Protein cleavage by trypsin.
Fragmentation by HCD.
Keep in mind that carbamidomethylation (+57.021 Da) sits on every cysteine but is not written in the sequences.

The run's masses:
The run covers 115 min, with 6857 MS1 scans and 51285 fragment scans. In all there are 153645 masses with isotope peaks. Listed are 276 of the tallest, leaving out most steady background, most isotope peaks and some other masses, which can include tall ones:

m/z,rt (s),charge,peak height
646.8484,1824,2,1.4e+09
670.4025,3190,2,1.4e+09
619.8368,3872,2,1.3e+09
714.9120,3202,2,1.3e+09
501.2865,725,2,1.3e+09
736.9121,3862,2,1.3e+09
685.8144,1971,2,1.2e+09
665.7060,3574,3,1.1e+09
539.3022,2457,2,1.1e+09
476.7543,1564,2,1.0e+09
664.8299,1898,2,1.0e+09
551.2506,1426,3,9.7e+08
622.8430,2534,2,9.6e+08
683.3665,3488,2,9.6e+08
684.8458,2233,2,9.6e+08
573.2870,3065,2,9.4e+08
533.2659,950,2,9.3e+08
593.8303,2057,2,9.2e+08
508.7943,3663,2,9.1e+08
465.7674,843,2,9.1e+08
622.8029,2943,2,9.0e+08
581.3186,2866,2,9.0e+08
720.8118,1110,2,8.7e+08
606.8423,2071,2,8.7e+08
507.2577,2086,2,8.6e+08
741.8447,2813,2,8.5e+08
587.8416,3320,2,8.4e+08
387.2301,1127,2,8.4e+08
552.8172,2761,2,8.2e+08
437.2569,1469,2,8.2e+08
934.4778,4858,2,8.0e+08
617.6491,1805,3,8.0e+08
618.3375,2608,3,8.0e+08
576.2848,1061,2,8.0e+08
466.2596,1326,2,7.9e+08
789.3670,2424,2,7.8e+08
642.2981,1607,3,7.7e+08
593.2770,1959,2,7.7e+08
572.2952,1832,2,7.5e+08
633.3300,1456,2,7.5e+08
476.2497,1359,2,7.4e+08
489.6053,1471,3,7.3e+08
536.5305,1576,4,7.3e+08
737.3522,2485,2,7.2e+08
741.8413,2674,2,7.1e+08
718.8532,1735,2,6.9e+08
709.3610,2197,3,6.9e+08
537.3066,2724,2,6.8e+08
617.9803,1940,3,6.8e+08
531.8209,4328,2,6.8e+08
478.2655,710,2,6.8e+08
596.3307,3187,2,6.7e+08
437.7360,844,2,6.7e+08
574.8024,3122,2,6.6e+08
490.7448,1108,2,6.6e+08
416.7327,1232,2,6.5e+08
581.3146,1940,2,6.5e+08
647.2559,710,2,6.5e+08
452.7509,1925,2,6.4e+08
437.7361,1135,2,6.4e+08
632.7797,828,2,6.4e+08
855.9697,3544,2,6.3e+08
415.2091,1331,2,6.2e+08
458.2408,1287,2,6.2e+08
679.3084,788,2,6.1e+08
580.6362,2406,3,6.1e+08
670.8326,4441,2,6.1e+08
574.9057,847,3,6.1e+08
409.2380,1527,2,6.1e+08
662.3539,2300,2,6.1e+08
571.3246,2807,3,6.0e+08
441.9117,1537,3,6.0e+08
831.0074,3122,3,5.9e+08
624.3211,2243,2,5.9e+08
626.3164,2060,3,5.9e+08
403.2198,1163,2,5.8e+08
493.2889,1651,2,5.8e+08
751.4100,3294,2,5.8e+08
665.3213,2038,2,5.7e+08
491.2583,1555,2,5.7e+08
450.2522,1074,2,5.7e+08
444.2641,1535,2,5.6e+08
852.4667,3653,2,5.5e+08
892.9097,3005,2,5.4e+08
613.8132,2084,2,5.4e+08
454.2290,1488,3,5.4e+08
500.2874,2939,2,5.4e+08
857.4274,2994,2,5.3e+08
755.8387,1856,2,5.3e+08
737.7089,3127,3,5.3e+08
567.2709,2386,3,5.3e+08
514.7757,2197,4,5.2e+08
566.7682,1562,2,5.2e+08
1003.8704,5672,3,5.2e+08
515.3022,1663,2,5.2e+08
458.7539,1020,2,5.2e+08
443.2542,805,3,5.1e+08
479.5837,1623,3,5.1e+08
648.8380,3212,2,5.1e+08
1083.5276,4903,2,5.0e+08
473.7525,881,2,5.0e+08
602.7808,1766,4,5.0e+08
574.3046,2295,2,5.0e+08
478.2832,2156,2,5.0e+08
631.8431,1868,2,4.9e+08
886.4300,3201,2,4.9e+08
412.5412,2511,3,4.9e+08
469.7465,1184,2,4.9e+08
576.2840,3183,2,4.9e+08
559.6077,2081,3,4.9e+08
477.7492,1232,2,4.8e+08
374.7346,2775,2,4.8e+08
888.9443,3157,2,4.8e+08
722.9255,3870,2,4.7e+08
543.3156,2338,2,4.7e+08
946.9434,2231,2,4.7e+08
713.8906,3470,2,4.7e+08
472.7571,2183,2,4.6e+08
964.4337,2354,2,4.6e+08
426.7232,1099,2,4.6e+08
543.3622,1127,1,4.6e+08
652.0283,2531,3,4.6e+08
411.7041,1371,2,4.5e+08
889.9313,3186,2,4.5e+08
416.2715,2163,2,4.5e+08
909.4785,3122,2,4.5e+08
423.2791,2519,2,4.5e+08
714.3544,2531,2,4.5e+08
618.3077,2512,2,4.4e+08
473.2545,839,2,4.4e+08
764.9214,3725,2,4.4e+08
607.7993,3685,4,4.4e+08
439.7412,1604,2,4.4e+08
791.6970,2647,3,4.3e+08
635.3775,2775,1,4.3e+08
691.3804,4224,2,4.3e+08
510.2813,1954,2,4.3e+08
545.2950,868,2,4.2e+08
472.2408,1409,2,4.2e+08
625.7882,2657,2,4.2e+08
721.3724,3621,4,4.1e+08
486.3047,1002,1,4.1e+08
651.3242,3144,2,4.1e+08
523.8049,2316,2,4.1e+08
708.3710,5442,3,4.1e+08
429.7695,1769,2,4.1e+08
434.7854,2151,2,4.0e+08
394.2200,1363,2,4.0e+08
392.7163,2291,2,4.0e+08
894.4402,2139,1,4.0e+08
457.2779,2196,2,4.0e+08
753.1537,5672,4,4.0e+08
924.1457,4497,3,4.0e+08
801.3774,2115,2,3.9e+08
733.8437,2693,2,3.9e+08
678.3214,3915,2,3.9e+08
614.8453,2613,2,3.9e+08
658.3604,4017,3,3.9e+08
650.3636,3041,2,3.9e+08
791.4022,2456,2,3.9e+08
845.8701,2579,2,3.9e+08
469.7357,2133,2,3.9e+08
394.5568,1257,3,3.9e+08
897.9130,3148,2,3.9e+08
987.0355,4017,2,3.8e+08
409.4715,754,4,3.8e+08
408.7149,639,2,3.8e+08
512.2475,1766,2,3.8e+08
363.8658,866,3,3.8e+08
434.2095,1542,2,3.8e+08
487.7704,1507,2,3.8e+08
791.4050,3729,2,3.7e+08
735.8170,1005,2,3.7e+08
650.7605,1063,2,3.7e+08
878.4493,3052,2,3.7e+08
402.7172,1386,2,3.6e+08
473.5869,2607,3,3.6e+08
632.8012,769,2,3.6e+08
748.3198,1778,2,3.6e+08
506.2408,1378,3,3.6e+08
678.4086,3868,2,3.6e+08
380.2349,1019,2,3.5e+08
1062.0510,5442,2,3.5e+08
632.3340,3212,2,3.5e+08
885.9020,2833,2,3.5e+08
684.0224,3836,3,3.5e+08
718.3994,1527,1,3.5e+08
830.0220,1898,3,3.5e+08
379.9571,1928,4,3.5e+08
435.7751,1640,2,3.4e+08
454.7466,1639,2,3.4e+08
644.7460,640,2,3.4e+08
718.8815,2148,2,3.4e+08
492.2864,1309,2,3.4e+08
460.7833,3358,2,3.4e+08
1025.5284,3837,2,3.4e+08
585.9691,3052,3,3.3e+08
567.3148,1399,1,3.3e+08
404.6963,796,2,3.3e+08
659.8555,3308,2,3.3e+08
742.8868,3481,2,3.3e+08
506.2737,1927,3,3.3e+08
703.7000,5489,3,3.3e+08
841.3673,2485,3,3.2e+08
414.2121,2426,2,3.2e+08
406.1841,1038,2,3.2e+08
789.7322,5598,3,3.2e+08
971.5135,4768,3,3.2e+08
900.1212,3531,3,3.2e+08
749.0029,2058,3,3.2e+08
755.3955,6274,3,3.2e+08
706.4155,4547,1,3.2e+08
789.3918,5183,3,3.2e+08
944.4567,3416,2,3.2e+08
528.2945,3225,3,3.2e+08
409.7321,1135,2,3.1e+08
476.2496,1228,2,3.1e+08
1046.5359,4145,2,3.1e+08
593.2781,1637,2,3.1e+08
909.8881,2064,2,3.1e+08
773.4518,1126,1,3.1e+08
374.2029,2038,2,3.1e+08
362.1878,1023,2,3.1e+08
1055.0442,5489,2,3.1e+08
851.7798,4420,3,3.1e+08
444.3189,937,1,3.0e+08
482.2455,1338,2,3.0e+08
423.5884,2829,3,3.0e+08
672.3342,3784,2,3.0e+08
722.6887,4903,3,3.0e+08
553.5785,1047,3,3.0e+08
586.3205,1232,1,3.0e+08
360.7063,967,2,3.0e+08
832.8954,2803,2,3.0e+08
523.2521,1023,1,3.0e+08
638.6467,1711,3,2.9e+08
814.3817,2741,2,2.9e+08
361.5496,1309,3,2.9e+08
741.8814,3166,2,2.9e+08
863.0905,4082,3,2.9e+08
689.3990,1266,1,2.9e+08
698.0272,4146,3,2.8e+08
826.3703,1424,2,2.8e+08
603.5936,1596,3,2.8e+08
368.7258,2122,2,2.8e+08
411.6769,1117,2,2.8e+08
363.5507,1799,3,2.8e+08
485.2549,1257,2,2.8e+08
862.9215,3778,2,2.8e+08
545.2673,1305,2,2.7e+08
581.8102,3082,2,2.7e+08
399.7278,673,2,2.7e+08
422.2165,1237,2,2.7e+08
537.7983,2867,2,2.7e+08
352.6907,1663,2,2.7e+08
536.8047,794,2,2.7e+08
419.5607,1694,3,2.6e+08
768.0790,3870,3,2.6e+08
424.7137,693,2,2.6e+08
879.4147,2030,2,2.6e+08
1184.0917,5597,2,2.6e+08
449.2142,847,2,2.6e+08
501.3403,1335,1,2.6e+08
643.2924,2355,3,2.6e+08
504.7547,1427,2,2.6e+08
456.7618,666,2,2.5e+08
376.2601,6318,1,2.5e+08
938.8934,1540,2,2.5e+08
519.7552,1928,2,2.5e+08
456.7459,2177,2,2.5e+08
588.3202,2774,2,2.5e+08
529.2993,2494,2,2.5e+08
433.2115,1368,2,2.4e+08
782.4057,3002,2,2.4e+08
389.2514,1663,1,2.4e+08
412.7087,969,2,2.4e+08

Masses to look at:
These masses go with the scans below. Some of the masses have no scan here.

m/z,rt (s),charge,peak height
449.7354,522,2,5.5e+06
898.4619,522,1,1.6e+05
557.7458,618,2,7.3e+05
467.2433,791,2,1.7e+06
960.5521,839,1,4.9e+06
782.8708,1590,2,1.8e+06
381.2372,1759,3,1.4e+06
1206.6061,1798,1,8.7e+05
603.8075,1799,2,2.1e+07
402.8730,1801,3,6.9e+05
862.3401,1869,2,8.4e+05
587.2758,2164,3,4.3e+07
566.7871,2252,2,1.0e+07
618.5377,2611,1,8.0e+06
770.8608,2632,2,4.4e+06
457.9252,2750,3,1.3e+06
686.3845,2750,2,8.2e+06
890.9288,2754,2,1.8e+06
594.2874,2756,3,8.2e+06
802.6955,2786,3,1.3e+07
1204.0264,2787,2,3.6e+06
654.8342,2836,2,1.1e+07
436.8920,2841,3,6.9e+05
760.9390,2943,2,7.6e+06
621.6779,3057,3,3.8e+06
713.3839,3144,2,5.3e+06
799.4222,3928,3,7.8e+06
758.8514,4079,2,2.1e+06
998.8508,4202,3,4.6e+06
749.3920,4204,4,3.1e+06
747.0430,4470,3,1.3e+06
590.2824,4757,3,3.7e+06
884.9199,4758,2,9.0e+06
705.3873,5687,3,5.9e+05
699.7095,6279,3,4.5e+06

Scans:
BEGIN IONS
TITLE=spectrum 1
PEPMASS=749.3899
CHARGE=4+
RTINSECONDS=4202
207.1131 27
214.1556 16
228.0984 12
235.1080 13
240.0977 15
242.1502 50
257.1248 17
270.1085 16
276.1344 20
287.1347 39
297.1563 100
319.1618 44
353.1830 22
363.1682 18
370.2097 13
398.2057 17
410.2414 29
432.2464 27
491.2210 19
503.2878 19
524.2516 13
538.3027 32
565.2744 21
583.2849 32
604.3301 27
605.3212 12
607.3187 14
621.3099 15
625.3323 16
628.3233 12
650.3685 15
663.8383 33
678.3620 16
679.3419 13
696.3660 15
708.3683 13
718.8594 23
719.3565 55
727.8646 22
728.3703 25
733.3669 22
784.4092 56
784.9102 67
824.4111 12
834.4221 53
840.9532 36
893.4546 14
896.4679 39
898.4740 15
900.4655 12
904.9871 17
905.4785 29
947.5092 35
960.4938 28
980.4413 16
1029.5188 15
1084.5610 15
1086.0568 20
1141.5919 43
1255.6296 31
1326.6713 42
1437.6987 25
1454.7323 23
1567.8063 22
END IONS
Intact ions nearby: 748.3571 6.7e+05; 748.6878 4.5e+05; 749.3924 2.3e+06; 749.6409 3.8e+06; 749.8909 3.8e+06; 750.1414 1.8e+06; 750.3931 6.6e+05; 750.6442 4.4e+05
Assignment: NATPAQLQSFQQLIQANGHLTETALDGK
Posterior probability: 99%
Alternative assignments: -
Fragment ions:
int. SF-CO: 207.1131
int. QL-CO: 214.1556
int. SF: 235.1080
int. QL: 242.1502
int. QQ: 257.1248
b3-NH3+: 270.1085
int. FQ: 276.1344
b3+: 287.1347
int. PAQ: 297.1563
y3+: 319.1618
int. QSF: 363.1682
int. QLQ: 370.2097
int. TPAQ: 398.2057
int. PAQL: 410.2414
y4+: 432.2464
y5+: 503.2878
int. PAQLQ: 538.3027
b6-H2O+: 565.2744
b6+: 583.2849
y6+: 604.3301
int. PAQLQS: 625.3323
y12++: 628.3233
y13++: 663.8383
b7-H2O+: 678.3620
b7-NH3+: 679.3419
b7+: 696.3660
y14-H2O++: 718.8594
y14-NH3++: 719.3565
y14++: 727.8646
y14++ isotope: 728.3703
y7+: 733.3669
y15++: 784.4092
y15++ isotope: 784.9102
b8+: 824.4111
y8+: 834.4221
y16++: 840.9532
b9-H2O+: 893.4546
y17-NH3++: 896.4679
y17++: 904.9871
y9+: 947.5092
y18-NH3++: 960.4938
y10+: 1084.5610
y20++: 1086.0568
y11+: 1141.5919
y12+: 1255.6296
y13+: 1326.6713
y14-NH3+: 1437.6987
y14+: 1454.7323
y15+: 1567.8063

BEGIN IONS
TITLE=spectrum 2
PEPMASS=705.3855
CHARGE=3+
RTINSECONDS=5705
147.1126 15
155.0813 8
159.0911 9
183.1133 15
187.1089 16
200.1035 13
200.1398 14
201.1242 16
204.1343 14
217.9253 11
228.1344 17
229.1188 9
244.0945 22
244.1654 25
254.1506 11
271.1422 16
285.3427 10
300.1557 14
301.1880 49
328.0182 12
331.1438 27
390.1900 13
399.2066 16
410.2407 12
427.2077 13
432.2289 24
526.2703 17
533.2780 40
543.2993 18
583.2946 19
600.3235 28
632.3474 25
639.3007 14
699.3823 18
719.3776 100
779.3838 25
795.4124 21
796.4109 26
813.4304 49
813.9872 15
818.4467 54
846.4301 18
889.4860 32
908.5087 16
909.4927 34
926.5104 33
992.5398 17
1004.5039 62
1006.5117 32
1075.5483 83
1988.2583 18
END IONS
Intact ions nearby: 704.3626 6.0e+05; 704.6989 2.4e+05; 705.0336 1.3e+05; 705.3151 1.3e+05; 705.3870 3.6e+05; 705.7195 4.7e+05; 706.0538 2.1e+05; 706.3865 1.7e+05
Assignment: QAMLVGVNLLADAVSVTMGPK
Posterior probability: 99%
Alternative assignments: -
Fragment ions:
y1+: 147.1126
int. GP: 155.0813
int. VT-H2O: 183.1133
int. VS: 187.1089
b2+: 200.1035
int. NL-CO: 200.1398
int. VT: 201.1242
int. NL: 228.1344
y2+: 244.1654
int. GVN: 271.1422
int. LAD: 300.1557
y3+: 301.1880
b3+: 331.1438
b4-NH3+: 427.2077
y4+: 432.2289
b5-NH3+: 526.2703
y5+: 533.2780
b5+: 543.2993
b6-NH3+: 583.2946
b6+: 600.3235
y6+: 632.3474
b7+: 699.3823
y7+: 719.3776
b8-H2O+: 795.4124
b8-NH3+: 796.4109
b8+: 813.4304
y8+: 818.4467
y9+: 889.4860
b9-H2O+: 908.5087
b9-NH3+: 909.4927
b9+: 926.5104
y10+: 1004.5039
y11+: 1075.5483

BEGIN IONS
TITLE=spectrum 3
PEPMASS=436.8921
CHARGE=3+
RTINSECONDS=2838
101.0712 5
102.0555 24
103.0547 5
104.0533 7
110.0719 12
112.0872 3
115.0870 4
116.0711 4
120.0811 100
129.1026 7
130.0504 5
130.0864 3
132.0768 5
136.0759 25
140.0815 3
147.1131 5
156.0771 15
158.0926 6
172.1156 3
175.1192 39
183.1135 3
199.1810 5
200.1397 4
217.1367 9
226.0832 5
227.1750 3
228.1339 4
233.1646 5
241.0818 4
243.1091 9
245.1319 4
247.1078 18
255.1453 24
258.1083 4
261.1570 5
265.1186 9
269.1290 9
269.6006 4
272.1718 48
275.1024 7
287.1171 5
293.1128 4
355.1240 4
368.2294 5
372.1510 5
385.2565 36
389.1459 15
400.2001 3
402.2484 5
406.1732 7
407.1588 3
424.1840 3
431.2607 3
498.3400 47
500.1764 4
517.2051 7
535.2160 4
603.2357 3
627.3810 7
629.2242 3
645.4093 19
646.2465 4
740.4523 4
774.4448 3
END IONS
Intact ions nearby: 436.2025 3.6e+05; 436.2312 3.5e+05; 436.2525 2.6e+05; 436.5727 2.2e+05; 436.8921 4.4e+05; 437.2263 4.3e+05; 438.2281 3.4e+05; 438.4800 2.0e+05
Assignment: EYNQEFLLPR
Posterior probability: 99%
Alternative assignments: -
Fragment ions:
imm(Q): 101.0712
a1+: 102.0555
imm(R-NH3): 112.0872
imm(F): 120.0811
imm(Y): 136.0759
y1-NH3+: 158.0926
y1+: 175.1192
int. LL-CO: 199.1810
int. LL: 227.1750
int. NQ: 243.1091
y2-NH3+: 255.1453
int. QE: 258.1083
a2+: 265.1186
y2+: 272.1718
b2-H2O+: 275.1024
b2+: 293.1128
y3-NH3+: 368.2294
int. NQE: 372.1510
y3+: 385.2565
b3-H2O+: 389.1459
int. YNQ: 406.1732
b3+: 407.1588
y4+: 498.3400
b4-H2O+: 517.2051
b4+: 535.2160
y5+: 645.4093
b5-H2O+: 646.2465
y6+: 774.4448

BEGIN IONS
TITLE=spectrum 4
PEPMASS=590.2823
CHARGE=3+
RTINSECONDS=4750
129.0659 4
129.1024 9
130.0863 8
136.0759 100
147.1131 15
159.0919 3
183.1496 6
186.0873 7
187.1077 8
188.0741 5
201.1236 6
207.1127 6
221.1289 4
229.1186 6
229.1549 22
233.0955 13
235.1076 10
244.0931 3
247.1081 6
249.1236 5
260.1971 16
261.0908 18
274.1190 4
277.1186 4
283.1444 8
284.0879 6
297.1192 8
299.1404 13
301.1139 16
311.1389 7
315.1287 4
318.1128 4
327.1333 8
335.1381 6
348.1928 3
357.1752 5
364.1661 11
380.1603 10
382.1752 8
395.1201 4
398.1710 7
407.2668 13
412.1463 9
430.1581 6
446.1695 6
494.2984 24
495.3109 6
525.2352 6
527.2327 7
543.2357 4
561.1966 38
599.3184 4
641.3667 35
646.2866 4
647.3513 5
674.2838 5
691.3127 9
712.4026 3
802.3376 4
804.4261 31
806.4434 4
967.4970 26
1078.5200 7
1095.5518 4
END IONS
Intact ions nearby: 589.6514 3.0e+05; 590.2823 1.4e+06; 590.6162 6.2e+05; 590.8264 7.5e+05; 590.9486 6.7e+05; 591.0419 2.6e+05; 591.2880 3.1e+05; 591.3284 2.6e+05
Assignment: MEGQDLQYYFSFLK
Posterior probability: 99%
Alternative assignments: -
Fragment ions:
y1-H2O+: 129.1024
y1-NH3+: 130.0863
imm(Y): 136.0759
y1+: 147.1131
int. GQ: 186.0873
int. DL-CO: 201.1236
int. FS-CO: 207.1127
int. DL: 229.1186
a2+: 233.0955
int. FS: 235.1076
int. QD: 244.0931
y2+: 260.1971
b2+: 261.0908
int. YF-CO: 283.1444
int. EGQ-H2O: 297.1192
int. YY-CO: 299.1404
int. GQD: 301.1139
int. YF: 311.1389
int. EGQ: 315.1287
b3+: 318.1128
int. YY: 327.1333
int. SFL: 348.1928
int. QDL: 357.1752
int. FSF-H2O: 364.1661
int. YFS-H2O: 380.1603
int. FSF: 382.1752
int. YFS: 398.1710
y3+: 407.2668
int. EGQD: 430.1581
b4+: 446.1695
y4+: 494.2984
b5+: 561.1966
y5+: 641.3667
a6+: 646.2866
b6+: 674.2838
b7+: 802.3376
y6+: 804.4261
y7+: 967.4970
y8-NH3+: 1078.5200
y8+: 1095.5518

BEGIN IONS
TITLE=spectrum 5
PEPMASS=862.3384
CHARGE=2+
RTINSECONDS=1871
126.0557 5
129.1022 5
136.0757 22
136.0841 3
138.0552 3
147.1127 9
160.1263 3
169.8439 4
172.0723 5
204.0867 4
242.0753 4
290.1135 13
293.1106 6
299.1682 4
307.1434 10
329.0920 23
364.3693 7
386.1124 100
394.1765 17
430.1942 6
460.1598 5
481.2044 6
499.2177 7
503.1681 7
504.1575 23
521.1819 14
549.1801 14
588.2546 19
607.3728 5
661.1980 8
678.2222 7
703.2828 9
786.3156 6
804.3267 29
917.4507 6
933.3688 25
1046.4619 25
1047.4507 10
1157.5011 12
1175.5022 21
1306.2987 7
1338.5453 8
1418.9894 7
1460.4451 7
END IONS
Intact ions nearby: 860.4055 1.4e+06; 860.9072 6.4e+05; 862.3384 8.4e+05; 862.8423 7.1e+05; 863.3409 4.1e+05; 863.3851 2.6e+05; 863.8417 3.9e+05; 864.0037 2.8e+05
Assignment: CAN(-nh3)GYELETDGHSCK
Posterior probability: 75%
Alternative assignments: anything else 25%
Fragment ions:
y1-H2O+: 129.1022
imm(Y): 136.0757
y1+: 147.1127
y2-NH3+: 290.1135
int. YE: 293.1106
y2+: 307.1434
b3+: 329.0920
b4+: 386.1124
y3+: 394.1765
a5+: 521.1819
b5+: 549.1801
y5+: 588.2546
b6-NH3+: 661.1980
b6+: 678.2222
y6+: 703.2828
y7-H2O+: 786.3156
y7+: 804.3267
y8+: 933.3688
y9+: 1046.4619
y10-H2O+: 1157.5011
y10+: 1175.5022
y11+: 1338.5453

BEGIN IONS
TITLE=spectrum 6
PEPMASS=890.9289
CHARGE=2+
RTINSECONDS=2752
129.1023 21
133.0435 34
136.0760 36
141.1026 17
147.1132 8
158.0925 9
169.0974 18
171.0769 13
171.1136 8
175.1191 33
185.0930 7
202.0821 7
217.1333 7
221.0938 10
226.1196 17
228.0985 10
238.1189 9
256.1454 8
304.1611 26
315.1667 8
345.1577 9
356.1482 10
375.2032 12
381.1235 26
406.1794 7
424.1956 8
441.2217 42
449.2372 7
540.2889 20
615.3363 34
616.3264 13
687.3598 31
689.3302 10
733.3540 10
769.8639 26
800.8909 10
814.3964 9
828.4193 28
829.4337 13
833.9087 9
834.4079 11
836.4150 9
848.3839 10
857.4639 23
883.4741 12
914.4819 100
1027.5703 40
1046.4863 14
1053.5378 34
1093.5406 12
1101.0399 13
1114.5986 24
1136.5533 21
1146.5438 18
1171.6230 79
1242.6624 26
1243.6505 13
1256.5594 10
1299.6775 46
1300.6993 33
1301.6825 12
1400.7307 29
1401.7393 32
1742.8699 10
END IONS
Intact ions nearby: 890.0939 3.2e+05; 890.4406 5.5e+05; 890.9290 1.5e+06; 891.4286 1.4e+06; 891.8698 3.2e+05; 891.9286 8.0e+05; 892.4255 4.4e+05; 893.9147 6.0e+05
Assignment: YGCTGAGSIGGLFVHER
Posterior probability: 99%
Alternative assignments: -
Fragment ions:
imm(C(cam)): 133.0435
imm(Y): 136.0760
y1-NH3+: 158.0925
int. IG: 171.1136
y1+: 175.1191
b2+: 221.0938
y2+: 304.1611
int. GSIG: 315.1667
int. GGLF: 375.2032
b3+: 381.1235
y3-NH3+: 424.1956
y3+: 441.2217
y8-NH3++: 449.2372
y4+: 540.2889
y5+: 687.3598
y7+: 857.4639
y8+: 914.4819
y9+: 1027.5703
y10+: 1114.5986
y11+: 1171.6230
y12+: 1242.6624
y13+: 1299.6775
y14+: 1400.7307
y14+ isotope: 1401.7393

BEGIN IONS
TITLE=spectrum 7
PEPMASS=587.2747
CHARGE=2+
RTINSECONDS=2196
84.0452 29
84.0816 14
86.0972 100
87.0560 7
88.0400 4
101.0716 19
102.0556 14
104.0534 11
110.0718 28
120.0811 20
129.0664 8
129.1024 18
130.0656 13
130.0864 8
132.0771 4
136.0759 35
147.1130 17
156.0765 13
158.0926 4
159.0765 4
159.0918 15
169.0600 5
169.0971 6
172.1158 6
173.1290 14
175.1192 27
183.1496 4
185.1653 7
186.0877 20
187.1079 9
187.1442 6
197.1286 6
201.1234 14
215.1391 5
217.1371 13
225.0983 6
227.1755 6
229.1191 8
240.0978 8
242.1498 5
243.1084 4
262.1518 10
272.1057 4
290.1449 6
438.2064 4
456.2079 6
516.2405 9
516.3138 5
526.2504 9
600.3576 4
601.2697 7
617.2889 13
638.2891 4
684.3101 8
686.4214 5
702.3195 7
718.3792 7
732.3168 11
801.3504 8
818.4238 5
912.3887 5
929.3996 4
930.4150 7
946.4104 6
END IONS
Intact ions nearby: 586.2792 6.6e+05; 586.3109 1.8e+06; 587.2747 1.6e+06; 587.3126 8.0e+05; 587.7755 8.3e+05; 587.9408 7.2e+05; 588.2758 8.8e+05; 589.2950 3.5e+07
Assignment: MLQYFNDSR
Posterior probability: 98%
Alternative assignments: -
Fragment ions:
imm(Q-NH3): 84.0452
imm(L/I): 86.0972
imm(N): 87.0560
imm(D): 88.0400
imm(Q): 101.0716
imm(M): 104.0534
imm(F): 120.0811
imm(Y): 136.0759
y1-NH3+: 158.0926
y1+: 175.1192
a2+: 217.1371
y2+: 262.1518
y7-H2O++: 456.2079
y5+: 638.2891
y6+: 801.3504
b7+: 912.3887
y7+: 929.3996

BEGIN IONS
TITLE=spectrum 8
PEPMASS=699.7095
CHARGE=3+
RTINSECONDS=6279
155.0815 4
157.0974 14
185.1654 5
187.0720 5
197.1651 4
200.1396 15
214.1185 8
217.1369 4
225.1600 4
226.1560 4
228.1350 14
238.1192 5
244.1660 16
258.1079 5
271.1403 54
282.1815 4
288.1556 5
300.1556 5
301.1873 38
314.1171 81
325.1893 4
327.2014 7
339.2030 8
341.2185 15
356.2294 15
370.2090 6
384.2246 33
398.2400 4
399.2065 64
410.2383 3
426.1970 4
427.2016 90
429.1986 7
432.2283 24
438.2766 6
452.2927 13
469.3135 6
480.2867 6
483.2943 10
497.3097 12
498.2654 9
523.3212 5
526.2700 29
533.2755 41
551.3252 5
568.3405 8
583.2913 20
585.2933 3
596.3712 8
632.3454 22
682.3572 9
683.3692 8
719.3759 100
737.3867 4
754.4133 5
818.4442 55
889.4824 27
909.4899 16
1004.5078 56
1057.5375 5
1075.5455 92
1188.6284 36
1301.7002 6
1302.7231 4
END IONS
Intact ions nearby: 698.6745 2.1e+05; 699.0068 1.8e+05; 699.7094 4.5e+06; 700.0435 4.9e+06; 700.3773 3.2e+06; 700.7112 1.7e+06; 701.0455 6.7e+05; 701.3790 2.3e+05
Against scan 2, this peptide measures about 17.03 Da lighter. Recurring here: that scan's y4+, y5+, y6+, y7+, y8+, y9+, y10+ and y11+. Moved by the same mass: that scan's b3+ to 314.1171, b5+ to 526.2700, b6+ to 583.2913, b7+ to 682.3572, b9+ to 909.4899.
Assignment: (pyro)-QAMLVGVNLLADAVSVTMGPK
Posterior probability: 99%
Alternative assignments: -
Fragment ions:
a2+: 155.0815
int. VG: 157.0974
int. AD: 187.0720
int. NL-CO: 200.1396
int. VN: 214.1185
y2-H2O+: 226.1560
int. NL: 228.1350
y2+: 244.1660
int. ADA: 258.1079
int. GVN: 271.1403
int. SVT: 288.1556
int. LAD: 300.1556
y3+: 301.1873
b3+: 314.1171
int. VNL: 327.2014
int. NLL: 341.2185
int. VGVN: 370.2090
int. GVNL: 384.2246
a4+: 399.2065
b4+: 427.2016
y4+: 432.2283
b5+: 526.2700
y5+: 533.2755
b6+: 583.2913
y6+: 632.3454
b7+: 682.3572
y7+: 719.3759
y8+: 818.4442
y9+: 889.4824
b9+: 909.4899
y10+: 1004.5078
y11-H2O+: 1057.5375
y11+: 1075.5455
y12+: 1188.6284

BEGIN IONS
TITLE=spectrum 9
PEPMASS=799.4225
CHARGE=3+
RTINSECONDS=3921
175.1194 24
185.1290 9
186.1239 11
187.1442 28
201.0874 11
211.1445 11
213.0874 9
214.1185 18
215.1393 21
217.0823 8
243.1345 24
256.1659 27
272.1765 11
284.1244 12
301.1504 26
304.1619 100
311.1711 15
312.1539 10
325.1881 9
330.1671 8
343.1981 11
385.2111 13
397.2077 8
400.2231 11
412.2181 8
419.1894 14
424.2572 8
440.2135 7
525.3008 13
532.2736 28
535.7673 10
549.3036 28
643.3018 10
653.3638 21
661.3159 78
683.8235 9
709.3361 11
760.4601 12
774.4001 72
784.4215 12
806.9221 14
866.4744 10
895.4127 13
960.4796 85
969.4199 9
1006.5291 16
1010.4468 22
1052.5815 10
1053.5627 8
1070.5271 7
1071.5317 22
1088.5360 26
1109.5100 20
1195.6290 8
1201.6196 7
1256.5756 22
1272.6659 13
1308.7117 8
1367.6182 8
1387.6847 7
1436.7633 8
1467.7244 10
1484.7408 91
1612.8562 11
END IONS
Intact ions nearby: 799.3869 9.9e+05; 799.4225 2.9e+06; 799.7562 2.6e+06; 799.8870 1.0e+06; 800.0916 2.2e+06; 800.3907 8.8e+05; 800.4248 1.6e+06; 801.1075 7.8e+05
Assignment: AALESVNVKPDALQWIEIDER
Posterior probability: 99%
Alternative assignments: -
Fragment ions:
y1+: 175.1194
int. AL: 185.1290
int. VN-CO: 186.1239
int. PD: 213.0874
int. VN: 214.1185
int. ES: 217.0823
int. LE: 243.1345
b3+: 256.1659
int. PDA: 284.1244
int. SVN: 301.1504
y2+: 304.1619
int. LES-H2O: 312.1539
int. LES: 330.1671
b4+: 385.2111
int. PDAL: 397.2077
int. KPDA: 412.2181
y3+: 419.1894
y4+: 532.2736
y8-H2O++: 535.7673
y5-H2O+: 643.3018
y5+: 661.3159
y6+: 774.4001
b8+: 784.4215
y13++: 806.9221
y7+: 960.4796
y17++: 1006.5291
y8-H2O+: 1070.5271
y8+: 1088.5360
b12+: 1195.6290
y9+: 1201.6196
y10+: 1272.6659
b13+: 1308.7117
y11+: 1387.6847
b14+: 1436.7633
y12-NH3+: 1467.7244
y12+: 1484.7408
Probable co-eluting peptide: TIQFVDWCPTGFK/2 at m/z 799.89, with b2+ 215.1393, b3+ 343.1981, y5+ 549.3036, y6+ 709.3361, y7+ 895.4127, y8+ 1010.4468, y9+ 1109.5100, y10+ 1256.5756

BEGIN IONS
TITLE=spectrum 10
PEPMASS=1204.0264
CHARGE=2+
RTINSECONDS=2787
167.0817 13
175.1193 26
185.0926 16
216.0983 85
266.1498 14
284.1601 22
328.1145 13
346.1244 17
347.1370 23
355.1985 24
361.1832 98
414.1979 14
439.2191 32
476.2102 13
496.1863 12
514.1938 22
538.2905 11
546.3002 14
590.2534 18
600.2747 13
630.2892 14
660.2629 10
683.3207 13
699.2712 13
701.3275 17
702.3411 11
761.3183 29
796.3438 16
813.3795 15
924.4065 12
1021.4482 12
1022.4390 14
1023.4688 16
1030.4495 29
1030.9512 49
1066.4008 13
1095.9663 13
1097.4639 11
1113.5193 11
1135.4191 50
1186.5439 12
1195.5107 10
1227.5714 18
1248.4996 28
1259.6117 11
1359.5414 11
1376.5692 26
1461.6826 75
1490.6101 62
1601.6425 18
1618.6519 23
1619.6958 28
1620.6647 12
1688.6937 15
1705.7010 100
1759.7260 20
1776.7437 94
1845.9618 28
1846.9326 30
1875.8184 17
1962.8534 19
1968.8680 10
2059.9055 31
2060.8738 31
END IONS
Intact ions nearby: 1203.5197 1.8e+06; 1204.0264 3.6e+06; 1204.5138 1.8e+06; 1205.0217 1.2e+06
Assignment: EDTWQGLDPHNSTMQQVYEK with an M+1 precursor
Posterior probability: 40%
Alternative assignments: anything else 60%
Fragment ions:
b3-H2O+: 328.1145
b3+: 346.1244
y3+: 439.2191
b4-H2O+: 514.1938
y4+: 538.2905
b10++: 590.2534
b5+: 660.2629
b6-H2O+: 699.2712
y9+: 1113.5193
y10+: 1227.5714
y12+: 1461.6826

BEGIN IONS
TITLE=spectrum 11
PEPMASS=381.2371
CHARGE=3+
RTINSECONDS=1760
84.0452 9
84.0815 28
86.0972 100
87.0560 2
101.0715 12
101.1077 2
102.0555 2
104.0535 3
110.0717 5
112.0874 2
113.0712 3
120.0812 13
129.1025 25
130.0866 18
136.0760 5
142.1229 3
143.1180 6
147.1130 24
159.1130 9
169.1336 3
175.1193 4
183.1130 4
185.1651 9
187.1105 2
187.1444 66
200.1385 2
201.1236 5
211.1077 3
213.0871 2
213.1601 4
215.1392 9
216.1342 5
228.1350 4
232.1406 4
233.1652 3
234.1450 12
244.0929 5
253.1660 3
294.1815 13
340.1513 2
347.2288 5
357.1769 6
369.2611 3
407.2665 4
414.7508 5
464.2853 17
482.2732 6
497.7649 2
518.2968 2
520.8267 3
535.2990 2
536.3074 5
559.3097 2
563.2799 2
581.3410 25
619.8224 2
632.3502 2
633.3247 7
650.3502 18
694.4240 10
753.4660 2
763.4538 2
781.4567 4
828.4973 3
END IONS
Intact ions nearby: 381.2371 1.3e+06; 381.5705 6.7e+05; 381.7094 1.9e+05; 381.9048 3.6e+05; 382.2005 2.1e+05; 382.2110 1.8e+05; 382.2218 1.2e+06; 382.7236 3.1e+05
Assignment: TLVLRPDISK
Posterior probability: 99%
Alternative assignments: -
Fragment ions:
imm(K-NH3): 84.0815
imm(L/I): 86.0972
imm(K): 101.1077
imm(R-NH3): 112.0874
y1-H2O+: 129.1025
y1-NH3+: 130.0866
y1+: 147.1130
int. IS-H2O: 183.1130
int. LV-CO: 185.1651
a2+: 187.1444
int. IS: 201.1236
int. PD: 213.0871
int. LV: 213.1601
b2+: 215.1392
y2-H2O+: 216.1342
y2+: 234.1450
y3+: 347.2288
int. VLR: 369.2611
y7++: 414.7508
y8++: 464.2853
int. LRPD: 482.2732
y9++: 520.8267
y5+: 559.3097
y7+: 828.4973

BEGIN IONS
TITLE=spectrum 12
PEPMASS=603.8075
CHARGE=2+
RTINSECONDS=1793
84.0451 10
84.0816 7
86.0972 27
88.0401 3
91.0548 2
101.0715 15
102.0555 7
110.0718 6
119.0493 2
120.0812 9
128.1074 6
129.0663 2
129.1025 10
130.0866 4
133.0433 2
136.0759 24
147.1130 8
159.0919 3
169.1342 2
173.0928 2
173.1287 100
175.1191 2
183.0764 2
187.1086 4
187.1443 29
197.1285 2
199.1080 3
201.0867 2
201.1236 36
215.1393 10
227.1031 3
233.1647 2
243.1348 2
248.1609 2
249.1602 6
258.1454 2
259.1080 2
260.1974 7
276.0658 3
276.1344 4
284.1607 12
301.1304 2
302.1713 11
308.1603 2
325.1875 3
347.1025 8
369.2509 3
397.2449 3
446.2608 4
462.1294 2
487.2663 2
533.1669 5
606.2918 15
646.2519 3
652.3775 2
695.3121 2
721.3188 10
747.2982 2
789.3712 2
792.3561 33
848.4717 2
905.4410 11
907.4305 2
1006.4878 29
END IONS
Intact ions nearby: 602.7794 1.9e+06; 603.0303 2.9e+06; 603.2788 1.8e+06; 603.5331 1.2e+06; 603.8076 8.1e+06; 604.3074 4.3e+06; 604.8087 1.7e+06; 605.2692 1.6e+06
Assignment: TVTIADCGELK
Posterior probability: 99%
Alternative assignments: -
Fragment ions:
imm(E-H2O): 84.0451
imm(K-NH3): 84.0816
imm(L/I): 86.0972
imm(D): 88.0401
imm(E): 102.0555
y1-H2O+: 129.1025
y1-NH3+: 130.0866
imm(C(cam)): 133.0433
y1+: 147.1130
a2+: 173.1287
int. TI-CO: 187.1443
int. TI-H2O: 197.1285
b2+: 201.1236
int. TI: 215.1393
int. EL: 243.1348
y2+: 260.1974
int. DC: 276.0658
b3-H2O+: 284.1607
b3+: 302.1713
int. ADC: 347.1025
b4-H2O+: 397.2449
y4+: 446.2608
int. DCGE: 462.1294
y5+: 606.2918
y6+: 721.3188
y7+: 792.3561
y8+: 905.4410
y9+: 1006.4878

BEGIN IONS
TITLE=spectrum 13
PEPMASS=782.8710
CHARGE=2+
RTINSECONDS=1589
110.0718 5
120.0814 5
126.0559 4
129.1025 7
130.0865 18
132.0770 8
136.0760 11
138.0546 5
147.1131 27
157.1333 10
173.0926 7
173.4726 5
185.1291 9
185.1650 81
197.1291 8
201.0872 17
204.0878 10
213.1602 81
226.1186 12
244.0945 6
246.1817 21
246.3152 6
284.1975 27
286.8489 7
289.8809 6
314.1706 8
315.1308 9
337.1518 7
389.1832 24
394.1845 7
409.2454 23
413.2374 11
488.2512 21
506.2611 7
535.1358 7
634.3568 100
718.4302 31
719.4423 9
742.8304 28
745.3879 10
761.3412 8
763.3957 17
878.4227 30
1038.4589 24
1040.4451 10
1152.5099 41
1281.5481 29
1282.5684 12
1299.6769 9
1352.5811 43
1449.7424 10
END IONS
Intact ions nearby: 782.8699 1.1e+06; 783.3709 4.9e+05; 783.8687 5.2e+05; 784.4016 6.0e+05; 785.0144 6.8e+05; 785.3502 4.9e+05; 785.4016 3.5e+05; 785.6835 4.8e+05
Assignment: VLAENCDEPQYVK
Posterior probability: 99%
Alternative assignments: -
Fragment ions:
y1-H2O+: 129.1025
y1-NH3+: 130.0865
imm(Y): 136.0760
y1+: 147.1131
int. LA-CO: 157.1333
int. AE-CO: 173.0926
int. LA: 185.1291
a2+: 185.1650
int. AE: 201.0872
b2+: 213.1602
int. PQ: 226.1186
int. EN: 244.0945
y2+: 246.1817
b3+: 284.1975
int. LAE: 314.1706
int. AEN: 315.1308
int. PQY: 389.1832
y3+: 409.2454
b4+: 413.2374
int. PQYV: 488.2512
y5+: 634.3568
y6-H2O+: 745.3879
y6+: 763.3957
y7+: 878.4227
y8+: 1038.4589
y9+: 1152.5099
y10+: 1281.5481
y11+: 1352.5811

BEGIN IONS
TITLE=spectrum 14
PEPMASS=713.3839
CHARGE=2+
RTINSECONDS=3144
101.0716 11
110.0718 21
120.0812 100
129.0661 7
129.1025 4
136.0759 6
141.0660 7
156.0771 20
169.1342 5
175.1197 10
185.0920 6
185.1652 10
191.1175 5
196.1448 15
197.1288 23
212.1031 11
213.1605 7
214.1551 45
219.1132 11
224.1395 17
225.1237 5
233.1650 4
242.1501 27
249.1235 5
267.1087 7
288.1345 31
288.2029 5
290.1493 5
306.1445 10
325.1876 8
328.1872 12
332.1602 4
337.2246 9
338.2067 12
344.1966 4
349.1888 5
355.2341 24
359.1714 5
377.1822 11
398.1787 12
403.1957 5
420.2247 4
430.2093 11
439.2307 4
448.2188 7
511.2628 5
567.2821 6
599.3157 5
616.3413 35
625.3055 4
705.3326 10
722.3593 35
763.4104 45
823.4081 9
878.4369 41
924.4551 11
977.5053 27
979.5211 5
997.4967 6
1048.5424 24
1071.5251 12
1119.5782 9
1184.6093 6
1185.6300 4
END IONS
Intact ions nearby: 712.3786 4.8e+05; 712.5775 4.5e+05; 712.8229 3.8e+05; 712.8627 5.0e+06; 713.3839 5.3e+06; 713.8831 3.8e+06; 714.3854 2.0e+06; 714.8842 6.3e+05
Assignment: QLLFTTPNLNQH
Posterior probability: 99%
Alternative assignments: -
Fragment ions:
a1+: 101.0716
imm(H): 110.0718
imm(F): 120.0812
y1+: 156.0771
int. PN: 212.1031
a2+: 214.1551
b2-H2O+: 224.1395
b2-NH3+: 225.1237
b2+: 242.1501
int. FT: 249.1235
y2-NH3+: 267.1087
int. PNL: 325.1876
b3-H2O+: 337.2246
b3-NH3+: 338.2067
b3+: 355.2341
y3+: 398.1787
int. PNLN: 439.2307
y4+: 511.2628
y5+: 625.3055
y6-NH3+: 705.3326
y6+: 722.3593
y7+: 823.4081
y8+: 924.4551
y9+: 1071.5251
y10+: 1184.6093

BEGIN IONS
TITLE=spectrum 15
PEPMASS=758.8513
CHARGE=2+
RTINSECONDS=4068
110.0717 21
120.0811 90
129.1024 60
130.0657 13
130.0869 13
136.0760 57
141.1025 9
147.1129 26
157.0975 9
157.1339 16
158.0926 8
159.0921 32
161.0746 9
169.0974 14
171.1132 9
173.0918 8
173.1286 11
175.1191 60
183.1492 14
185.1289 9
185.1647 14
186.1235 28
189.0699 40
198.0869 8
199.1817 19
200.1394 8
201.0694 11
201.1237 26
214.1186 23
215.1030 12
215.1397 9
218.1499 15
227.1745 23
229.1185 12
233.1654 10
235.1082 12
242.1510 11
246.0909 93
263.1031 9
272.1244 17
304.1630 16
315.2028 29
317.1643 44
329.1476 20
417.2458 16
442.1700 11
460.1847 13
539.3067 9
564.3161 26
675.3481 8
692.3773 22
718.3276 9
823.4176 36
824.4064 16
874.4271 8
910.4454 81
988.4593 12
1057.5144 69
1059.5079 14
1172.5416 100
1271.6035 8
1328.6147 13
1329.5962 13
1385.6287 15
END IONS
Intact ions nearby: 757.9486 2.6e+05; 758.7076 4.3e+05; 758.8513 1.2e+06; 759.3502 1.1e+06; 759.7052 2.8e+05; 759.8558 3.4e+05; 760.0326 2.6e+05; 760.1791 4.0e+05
Assignment: MGGVDFSMQFLER
Posterior probability: 99%
Alternative assignments: -
Fragment ions:
imm(F): 120.0811
int. GV-CO: 129.1024
int. GV: 157.0975
y1-NH3+: 158.0926
a2+: 161.0746
y1+: 175.1191
b2+: 189.0699
int. GGV: 214.1186
int. VD: 215.1030
int. FS: 235.1082
b3+: 246.0909
int. DF: 263.1031
int. GVD: 272.1244
y2+: 304.1630
int. GGVD: 329.1476
y3+: 417.2458
b5-H2O+: 442.1700
b5+: 460.1847
y4+: 564.3161
y5-NH3+: 675.3481
y5+: 692.3773
y6+: 823.4176
y7+: 910.4454
y8+: 1057.5144
y9+: 1172.5416
y10+: 1271.6035
y11+: 1328.6147
y12+: 1385.6287

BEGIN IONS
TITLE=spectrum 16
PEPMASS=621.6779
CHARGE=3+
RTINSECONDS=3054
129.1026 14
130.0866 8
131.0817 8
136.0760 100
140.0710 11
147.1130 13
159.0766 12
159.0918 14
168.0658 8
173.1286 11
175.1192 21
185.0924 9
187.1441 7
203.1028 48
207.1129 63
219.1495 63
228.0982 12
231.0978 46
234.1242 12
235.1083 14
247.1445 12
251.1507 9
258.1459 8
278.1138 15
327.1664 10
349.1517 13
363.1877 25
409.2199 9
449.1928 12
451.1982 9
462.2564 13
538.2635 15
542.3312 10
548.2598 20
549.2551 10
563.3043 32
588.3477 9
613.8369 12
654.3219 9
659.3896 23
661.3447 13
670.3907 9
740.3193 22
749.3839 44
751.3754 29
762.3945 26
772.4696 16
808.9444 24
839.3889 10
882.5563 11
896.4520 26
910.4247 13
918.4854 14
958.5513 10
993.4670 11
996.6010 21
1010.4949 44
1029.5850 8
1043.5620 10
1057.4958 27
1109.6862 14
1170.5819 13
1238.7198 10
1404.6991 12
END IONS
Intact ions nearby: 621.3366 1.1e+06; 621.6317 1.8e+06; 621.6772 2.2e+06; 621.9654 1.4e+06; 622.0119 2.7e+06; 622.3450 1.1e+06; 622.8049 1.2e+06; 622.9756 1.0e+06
Assignment: FVGGYTELNALRPNLAK
Posterior probability: 99%
Alternative assignments: -
Fragment ions:
y1-H2O+: 129.1026
y1-NH3+: 130.0866
imm(Y): 136.0760
y1+: 147.1130
a2+: 219.1495
b2+: 247.1445
int. GGY: 278.1138
y5+: 542.3312
b12++: 661.3447
y12++: 670.3907
y15++: 808.9444
y8+: 882.5563
y9+: 996.6010
y10+: 1109.6862
y11+: 1238.7198
Probable co-eluting peptide: TEMPPHLFAVSDEAYR/3 at m/z 621.63, with y1+ 175.1192, b2+ 231.0978, y3+ 409.2199, y4+ 538.2635, y6+ 740.3193, y7+ 839.3889, y8+ 910.4247, y9+ 1057.4958, y10+ 1170.5819, y12+ 1404.6991

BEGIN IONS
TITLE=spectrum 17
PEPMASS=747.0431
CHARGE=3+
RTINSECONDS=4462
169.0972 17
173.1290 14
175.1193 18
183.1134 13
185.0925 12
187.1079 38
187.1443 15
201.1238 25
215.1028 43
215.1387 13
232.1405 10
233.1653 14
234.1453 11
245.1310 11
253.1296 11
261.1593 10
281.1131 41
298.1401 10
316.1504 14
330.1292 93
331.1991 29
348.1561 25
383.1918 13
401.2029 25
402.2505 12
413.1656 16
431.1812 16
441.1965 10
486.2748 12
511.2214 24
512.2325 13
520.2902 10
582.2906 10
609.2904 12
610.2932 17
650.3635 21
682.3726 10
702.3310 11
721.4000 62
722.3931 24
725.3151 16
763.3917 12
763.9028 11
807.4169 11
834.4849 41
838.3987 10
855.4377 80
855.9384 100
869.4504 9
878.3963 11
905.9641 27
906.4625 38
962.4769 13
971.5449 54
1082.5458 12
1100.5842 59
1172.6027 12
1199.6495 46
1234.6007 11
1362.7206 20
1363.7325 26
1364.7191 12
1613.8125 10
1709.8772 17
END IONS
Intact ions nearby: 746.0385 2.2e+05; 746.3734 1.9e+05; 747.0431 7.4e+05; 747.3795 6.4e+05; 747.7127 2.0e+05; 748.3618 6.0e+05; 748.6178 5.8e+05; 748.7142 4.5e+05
Assignment: VDDVTPSYYVEHLATFAVGR
Posterior probability: 99%
Alternative assignments: -
Fragment ions:
int. VT-CO: 173.1290
y1+: 175.1193
int. VT-H2O: 183.1134
int. PS: 185.0925
a2+: 187.1079
int. VT: 201.1238
b2+: 215.1028
y2+: 232.1405
int. DVT-H2O: 298.1401
int. DVT: 316.1504
b3+: 330.1292
int. PSY: 348.1561
y4+: 402.2505
int. DDVT: 431.1812
y9++: 486.2748
int. PSYY: 511.2214
b5-H2O+: 512.2325
b6-H2O+: 609.2904
y6+: 650.3635
y7+: 721.4000
y13++: 763.3917
y8+: 834.4849
y15++: 855.4377
y15++ isotope: 855.9384
y16++: 905.9641
y16++ isotope: 906.4625
y9+: 971.5449
y10+: 1100.5842
y11+: 1199.6495
y12+: 1362.7206
y12+ isotope: 1363.7325
y15+: 1709.8772

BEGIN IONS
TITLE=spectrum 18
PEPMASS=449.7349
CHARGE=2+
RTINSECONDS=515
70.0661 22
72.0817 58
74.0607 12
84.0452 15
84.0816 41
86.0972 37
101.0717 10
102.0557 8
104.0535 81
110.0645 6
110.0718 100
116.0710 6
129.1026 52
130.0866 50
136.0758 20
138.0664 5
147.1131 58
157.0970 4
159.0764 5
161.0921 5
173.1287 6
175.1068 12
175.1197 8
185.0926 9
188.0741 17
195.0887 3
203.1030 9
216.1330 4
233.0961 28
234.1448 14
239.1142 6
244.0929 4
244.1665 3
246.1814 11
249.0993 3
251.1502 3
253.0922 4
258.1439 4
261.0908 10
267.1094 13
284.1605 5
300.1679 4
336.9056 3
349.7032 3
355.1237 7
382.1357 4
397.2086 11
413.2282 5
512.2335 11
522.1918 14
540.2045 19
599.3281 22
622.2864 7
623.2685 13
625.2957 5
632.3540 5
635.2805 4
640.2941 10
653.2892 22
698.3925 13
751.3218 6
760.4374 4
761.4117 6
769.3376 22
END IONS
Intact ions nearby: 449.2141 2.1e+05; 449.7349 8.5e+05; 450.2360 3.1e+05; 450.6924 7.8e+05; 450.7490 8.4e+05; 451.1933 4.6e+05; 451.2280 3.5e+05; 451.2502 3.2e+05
Assignment: HEDSALVK
Posterior probability: 99%
Alternative assignments: -
Fragment ions:
imm(V): 72.0817
imm(E-H2O): 84.0452
imm(K-NH3): 84.0816
imm(L/I): 86.0972
imm(E): 102.0557
imm(H): 110.0718
y1-H2O+: 129.1026
y1-NH3+: 130.0866
y1+: 147.1131
int. SA: 159.0764
a2+: 239.1142
y2+: 246.1814
b2-H2O+: 249.0993
b2+: 267.1094
b3+: 382.1357
b5-H2O+: 522.1918
b5+: 540.2045
a6+: 625.2957
b6-H2O+: 635.2805
b6+: 653.2892
y7+: 761.4117
Probable co-eluting peptide: MEQDYSK/2 at m/z 450.69, with y2+ 234.1448, b2+ 261.0908, y3+ 397.2086, y4+ 512.2335, y5+ 640.2941, y6+ 769.3376

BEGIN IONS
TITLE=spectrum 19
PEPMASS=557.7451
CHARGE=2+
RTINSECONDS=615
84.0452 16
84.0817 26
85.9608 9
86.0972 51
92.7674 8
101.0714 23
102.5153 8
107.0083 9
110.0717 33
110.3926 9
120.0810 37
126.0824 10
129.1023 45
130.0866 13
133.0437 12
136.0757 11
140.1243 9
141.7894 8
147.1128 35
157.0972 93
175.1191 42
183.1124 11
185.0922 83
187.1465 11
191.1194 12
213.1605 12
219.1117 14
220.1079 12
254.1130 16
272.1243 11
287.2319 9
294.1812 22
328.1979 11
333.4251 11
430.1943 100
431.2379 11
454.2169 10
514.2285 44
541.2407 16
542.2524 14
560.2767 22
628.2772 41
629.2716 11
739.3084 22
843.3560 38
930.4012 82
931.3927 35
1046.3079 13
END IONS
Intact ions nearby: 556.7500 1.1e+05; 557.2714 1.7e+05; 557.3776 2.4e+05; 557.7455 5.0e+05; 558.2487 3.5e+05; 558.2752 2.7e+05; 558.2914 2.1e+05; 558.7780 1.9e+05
Assignment: SPSSQSSCFK
Posterior probability: 99%
Alternative assignments: -
Fragment ions:
imm(Q-NH3): 84.0452
imm(K-NH3): 84.0817
imm(Q): 101.0714
imm(F): 120.0810
y1-H2O+: 129.1023
y1-NH3+: 130.0866
imm(C(cam)): 133.0437
y1+: 147.1128
a2+: 157.0972
b2+: 185.0922
b3-H2O+: 254.1130
b3+: 272.1243
y2+: 294.1812
y3+: 454.2169
y9++: 514.2285
y4+: 541.2407
y5+: 628.2772
y6-NH3+: 739.3084
y8+: 930.4012

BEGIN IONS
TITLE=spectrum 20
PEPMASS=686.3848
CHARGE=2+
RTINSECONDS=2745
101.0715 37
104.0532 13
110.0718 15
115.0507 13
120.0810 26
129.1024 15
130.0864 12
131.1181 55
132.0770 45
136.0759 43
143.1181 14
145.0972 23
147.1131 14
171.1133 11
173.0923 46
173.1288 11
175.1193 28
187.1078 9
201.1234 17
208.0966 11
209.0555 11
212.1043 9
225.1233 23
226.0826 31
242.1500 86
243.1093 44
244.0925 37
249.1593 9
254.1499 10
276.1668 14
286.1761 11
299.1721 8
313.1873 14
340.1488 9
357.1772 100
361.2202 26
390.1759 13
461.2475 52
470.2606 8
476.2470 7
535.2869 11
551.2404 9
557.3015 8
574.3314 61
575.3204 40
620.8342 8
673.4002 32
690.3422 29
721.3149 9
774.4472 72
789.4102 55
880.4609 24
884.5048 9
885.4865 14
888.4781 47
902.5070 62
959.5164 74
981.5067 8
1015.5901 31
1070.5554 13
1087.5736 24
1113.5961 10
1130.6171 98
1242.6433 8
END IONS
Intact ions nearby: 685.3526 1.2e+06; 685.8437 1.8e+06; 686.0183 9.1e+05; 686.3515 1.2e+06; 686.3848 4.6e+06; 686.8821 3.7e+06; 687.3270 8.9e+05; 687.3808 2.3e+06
Assignment: IQDLQTVLGQTR
Posterior probability: 99%
Alternative assignments: -
Fragment ions:
imm(Q): 101.0715
int. LG-CO: 143.1181
int. LG: 171.1133
int. TV-CO: 173.1288
y1+: 175.1193
int. TV: 201.1234
b2-NH3+: 225.1233
b2+: 242.1500
int. QD: 244.0925
y2+: 276.1668
int. LGQ: 299.1721
b3-NH3+: 340.1488
b3+: 357.1772
y4+: 461.2475
b4+: 470.2606
y5-NH3+: 557.3015
y5+: 574.3314
y11-H2O++: 620.8342
y6+: 673.4002
y7+: 774.4472
y8-NH3+: 885.4865
y8+: 902.5070
y9+: 1015.5901
y10-NH3+: 1113.5961
y10+: 1130.6171

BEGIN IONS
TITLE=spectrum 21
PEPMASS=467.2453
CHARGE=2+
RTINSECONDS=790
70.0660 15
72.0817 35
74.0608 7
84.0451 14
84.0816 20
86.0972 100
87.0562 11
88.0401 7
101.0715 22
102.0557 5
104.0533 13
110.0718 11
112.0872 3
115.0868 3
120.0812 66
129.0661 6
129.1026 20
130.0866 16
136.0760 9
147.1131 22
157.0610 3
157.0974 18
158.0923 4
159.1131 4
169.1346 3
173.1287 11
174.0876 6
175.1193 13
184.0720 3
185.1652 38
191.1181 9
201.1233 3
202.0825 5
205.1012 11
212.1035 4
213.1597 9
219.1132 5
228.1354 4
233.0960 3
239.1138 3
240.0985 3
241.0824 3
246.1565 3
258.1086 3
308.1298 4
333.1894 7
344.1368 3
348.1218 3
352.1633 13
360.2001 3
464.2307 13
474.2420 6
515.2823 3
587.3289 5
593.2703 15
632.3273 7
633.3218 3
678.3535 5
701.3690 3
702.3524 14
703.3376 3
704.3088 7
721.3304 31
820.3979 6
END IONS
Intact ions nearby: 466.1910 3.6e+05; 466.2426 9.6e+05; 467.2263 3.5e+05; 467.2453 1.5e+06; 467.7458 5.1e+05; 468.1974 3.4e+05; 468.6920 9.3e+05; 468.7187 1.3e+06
Assignment: IVQEMSAR
Posterior probability: 99%
Alternative assignments: -
Fragment ions:
imm(V): 72.0817
imm(E-H2O): 84.0451
imm(L/I): 86.0972
imm(Q): 101.0715
imm(E): 102.0557
imm(M): 104.0533
imm(R-NH3): 112.0872
y1-NH3+: 158.0923
y1+: 175.1193
a2+: 185.1652
b2+: 213.1597
int. VQ: 228.1354
int. QE-H2O: 240.0985
y2+: 246.1565
int. QE: 258.1086
y3+: 333.1894
int. EMS: 348.1218
y6-H2O++: 352.1633
y4+: 464.2307
y5+: 593.2703
y6-NH3+: 704.3088
y6+: 721.3304
y7+: 820.3979

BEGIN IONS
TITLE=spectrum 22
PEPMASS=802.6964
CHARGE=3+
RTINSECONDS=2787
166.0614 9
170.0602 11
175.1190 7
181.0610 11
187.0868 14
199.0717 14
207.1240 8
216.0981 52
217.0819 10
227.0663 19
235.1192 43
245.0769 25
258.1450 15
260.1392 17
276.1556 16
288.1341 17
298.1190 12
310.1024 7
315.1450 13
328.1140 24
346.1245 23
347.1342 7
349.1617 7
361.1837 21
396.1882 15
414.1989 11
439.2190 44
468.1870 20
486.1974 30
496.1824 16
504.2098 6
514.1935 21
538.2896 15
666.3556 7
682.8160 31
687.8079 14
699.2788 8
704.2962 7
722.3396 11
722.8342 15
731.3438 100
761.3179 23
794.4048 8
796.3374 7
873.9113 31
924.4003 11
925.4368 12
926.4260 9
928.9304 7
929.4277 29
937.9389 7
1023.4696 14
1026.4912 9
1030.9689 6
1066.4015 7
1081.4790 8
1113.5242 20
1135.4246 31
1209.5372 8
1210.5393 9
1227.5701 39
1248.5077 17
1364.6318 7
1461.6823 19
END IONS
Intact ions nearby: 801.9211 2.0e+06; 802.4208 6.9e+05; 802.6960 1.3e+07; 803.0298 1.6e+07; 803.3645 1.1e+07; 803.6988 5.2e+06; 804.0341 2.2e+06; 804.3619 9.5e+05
Assignment: EDTWQGLDPHNSTMQQVYEK
Posterior probability: 99%
Alternative assignments: -
Fragment ions:
int. PH-CO: 207.1240
a2+: 217.0819
b2-H2O+: 227.0663
int. PH: 235.1192
b2+: 245.0769
y2-H2O+: 258.1450
int. TW-CO: 260.1392
y2+: 276.1556
int. TW: 288.1341
int. WQ: 315.1450
b3-H2O+: 328.1140
b3+: 346.1245
int. PHN: 349.1617
int. QGLD: 414.1989
y3+: 439.2190
b4-H2O+: 514.1935
y4+: 538.2896
y11++: 682.8160
b6-H2O+: 699.2788
y12-H2O++: 722.3396
y12-NH3++: 722.8342
y12++: 731.3438
y6+: 794.4048
y15++: 873.9113
y7+: 925.4368
y16-H2O++: 928.9304
y16-NH3++: 929.4277
y16++: 937.9389
y8+: 1026.4912
y17++: 1030.9689
y9+: 1113.5242
y10-NH3+: 1210.5393
y10+: 1227.5701
y11+: 1364.6318
y12+: 1461.6823

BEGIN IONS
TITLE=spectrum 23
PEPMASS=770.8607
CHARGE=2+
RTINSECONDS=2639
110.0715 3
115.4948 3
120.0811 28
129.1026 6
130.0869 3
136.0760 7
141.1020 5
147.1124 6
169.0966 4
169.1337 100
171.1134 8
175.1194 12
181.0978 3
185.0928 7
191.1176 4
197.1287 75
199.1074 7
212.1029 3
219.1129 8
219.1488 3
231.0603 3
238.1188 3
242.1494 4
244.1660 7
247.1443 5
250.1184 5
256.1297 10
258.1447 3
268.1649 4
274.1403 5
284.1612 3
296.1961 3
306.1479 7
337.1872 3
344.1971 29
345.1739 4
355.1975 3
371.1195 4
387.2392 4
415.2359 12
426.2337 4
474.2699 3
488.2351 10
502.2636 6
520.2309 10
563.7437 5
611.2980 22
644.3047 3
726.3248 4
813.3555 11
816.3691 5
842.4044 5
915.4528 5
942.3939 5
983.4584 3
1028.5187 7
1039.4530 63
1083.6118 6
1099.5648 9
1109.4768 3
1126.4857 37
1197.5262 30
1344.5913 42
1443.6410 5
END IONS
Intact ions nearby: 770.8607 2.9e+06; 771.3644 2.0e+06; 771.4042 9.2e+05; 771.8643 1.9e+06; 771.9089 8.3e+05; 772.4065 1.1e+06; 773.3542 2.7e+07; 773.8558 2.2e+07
Assignment: PVFASPESDCYLR
Posterior probability: 99%
Alternative assignments: -
Fragment ions:
imm(F): 120.0811
imm(Y): 136.0760
a2+: 169.1337
y1+: 175.1194
int. SP: 185.0928
int. FA-CO: 191.1176
b2+: 197.1287
int. FA: 219.1129
int. VF-CO: 219.1488
int. ASP-H2O: 238.1188
int. VF: 247.1443
int. ASP: 256.1297
int. FAS: 306.1479
b3+: 344.1971
a4+: 387.2392
b4+: 415.2359
a5+: 474.2699
b5+: 502.2636
y8++: 520.2309
y9++: 563.7437
y4+: 611.2980
y5+: 726.3248
y6+: 813.3555
y7+: 942.3939
y8+: 1039.4530
y9+: 1126.4857
y10+: 1197.5262
y11+: 1344.5913

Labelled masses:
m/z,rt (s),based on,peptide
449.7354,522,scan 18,HEDSALVK
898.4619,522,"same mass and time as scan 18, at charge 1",HEDSALVK
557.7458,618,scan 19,SPSSQSSCFK
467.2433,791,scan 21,IVQEMSAR
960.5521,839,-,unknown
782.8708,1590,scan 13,VLAENCDEPQYVK
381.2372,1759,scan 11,TLVLRPDISK
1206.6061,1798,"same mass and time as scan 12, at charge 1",TVTIADCGELK
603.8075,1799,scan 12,TVTIADCGELK
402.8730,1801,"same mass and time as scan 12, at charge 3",TVTIADCGELK
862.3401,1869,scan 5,CAN(-nh3)GYELETDGHSCK (uncertain)
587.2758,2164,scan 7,MLQYFNDSR
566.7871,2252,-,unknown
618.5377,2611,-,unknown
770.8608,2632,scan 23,PVFASPESDCYLR
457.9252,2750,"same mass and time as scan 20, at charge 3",IQDLQTVLGQTR
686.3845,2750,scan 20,IQDLQTVLGQTR
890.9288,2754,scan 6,YGCTGAGSIGGLFVHER
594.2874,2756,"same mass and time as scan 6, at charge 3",YGCTGAGSIGGLFVHER
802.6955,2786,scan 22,EDTWQGLDPHNSTMQQVYEK
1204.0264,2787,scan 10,EDTWQGLDPHNSTMQQVYEK with an M+1 precursor (only a guess)
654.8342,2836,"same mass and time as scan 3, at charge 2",EYNQEFLLPR
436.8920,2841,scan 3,EYNQEFLLPR
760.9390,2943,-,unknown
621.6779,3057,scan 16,FVGGYTELNALRPNLAK
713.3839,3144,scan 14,QLLFTTPNLNQH
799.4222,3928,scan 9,AALESVNVKPDALQWIEIDER
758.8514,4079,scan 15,MGGVDFSMQFLER
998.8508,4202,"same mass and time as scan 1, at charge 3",NATPAQLQSFQQLIQANGHLTETALDGK
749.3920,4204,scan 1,NATPAQLQSFQQLIQANGHLTETALDGK
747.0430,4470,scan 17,VDDVTPSYYVEHLATFAVGR
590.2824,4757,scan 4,MEGQDLQYYFSFLK
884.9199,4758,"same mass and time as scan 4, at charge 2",MEGQDLQYYFSFLK
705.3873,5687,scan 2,QAMLVGVNLLADAVSVTMGPK
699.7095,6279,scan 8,(pyro)-QAMLVGVNLLADAVSVTMGPK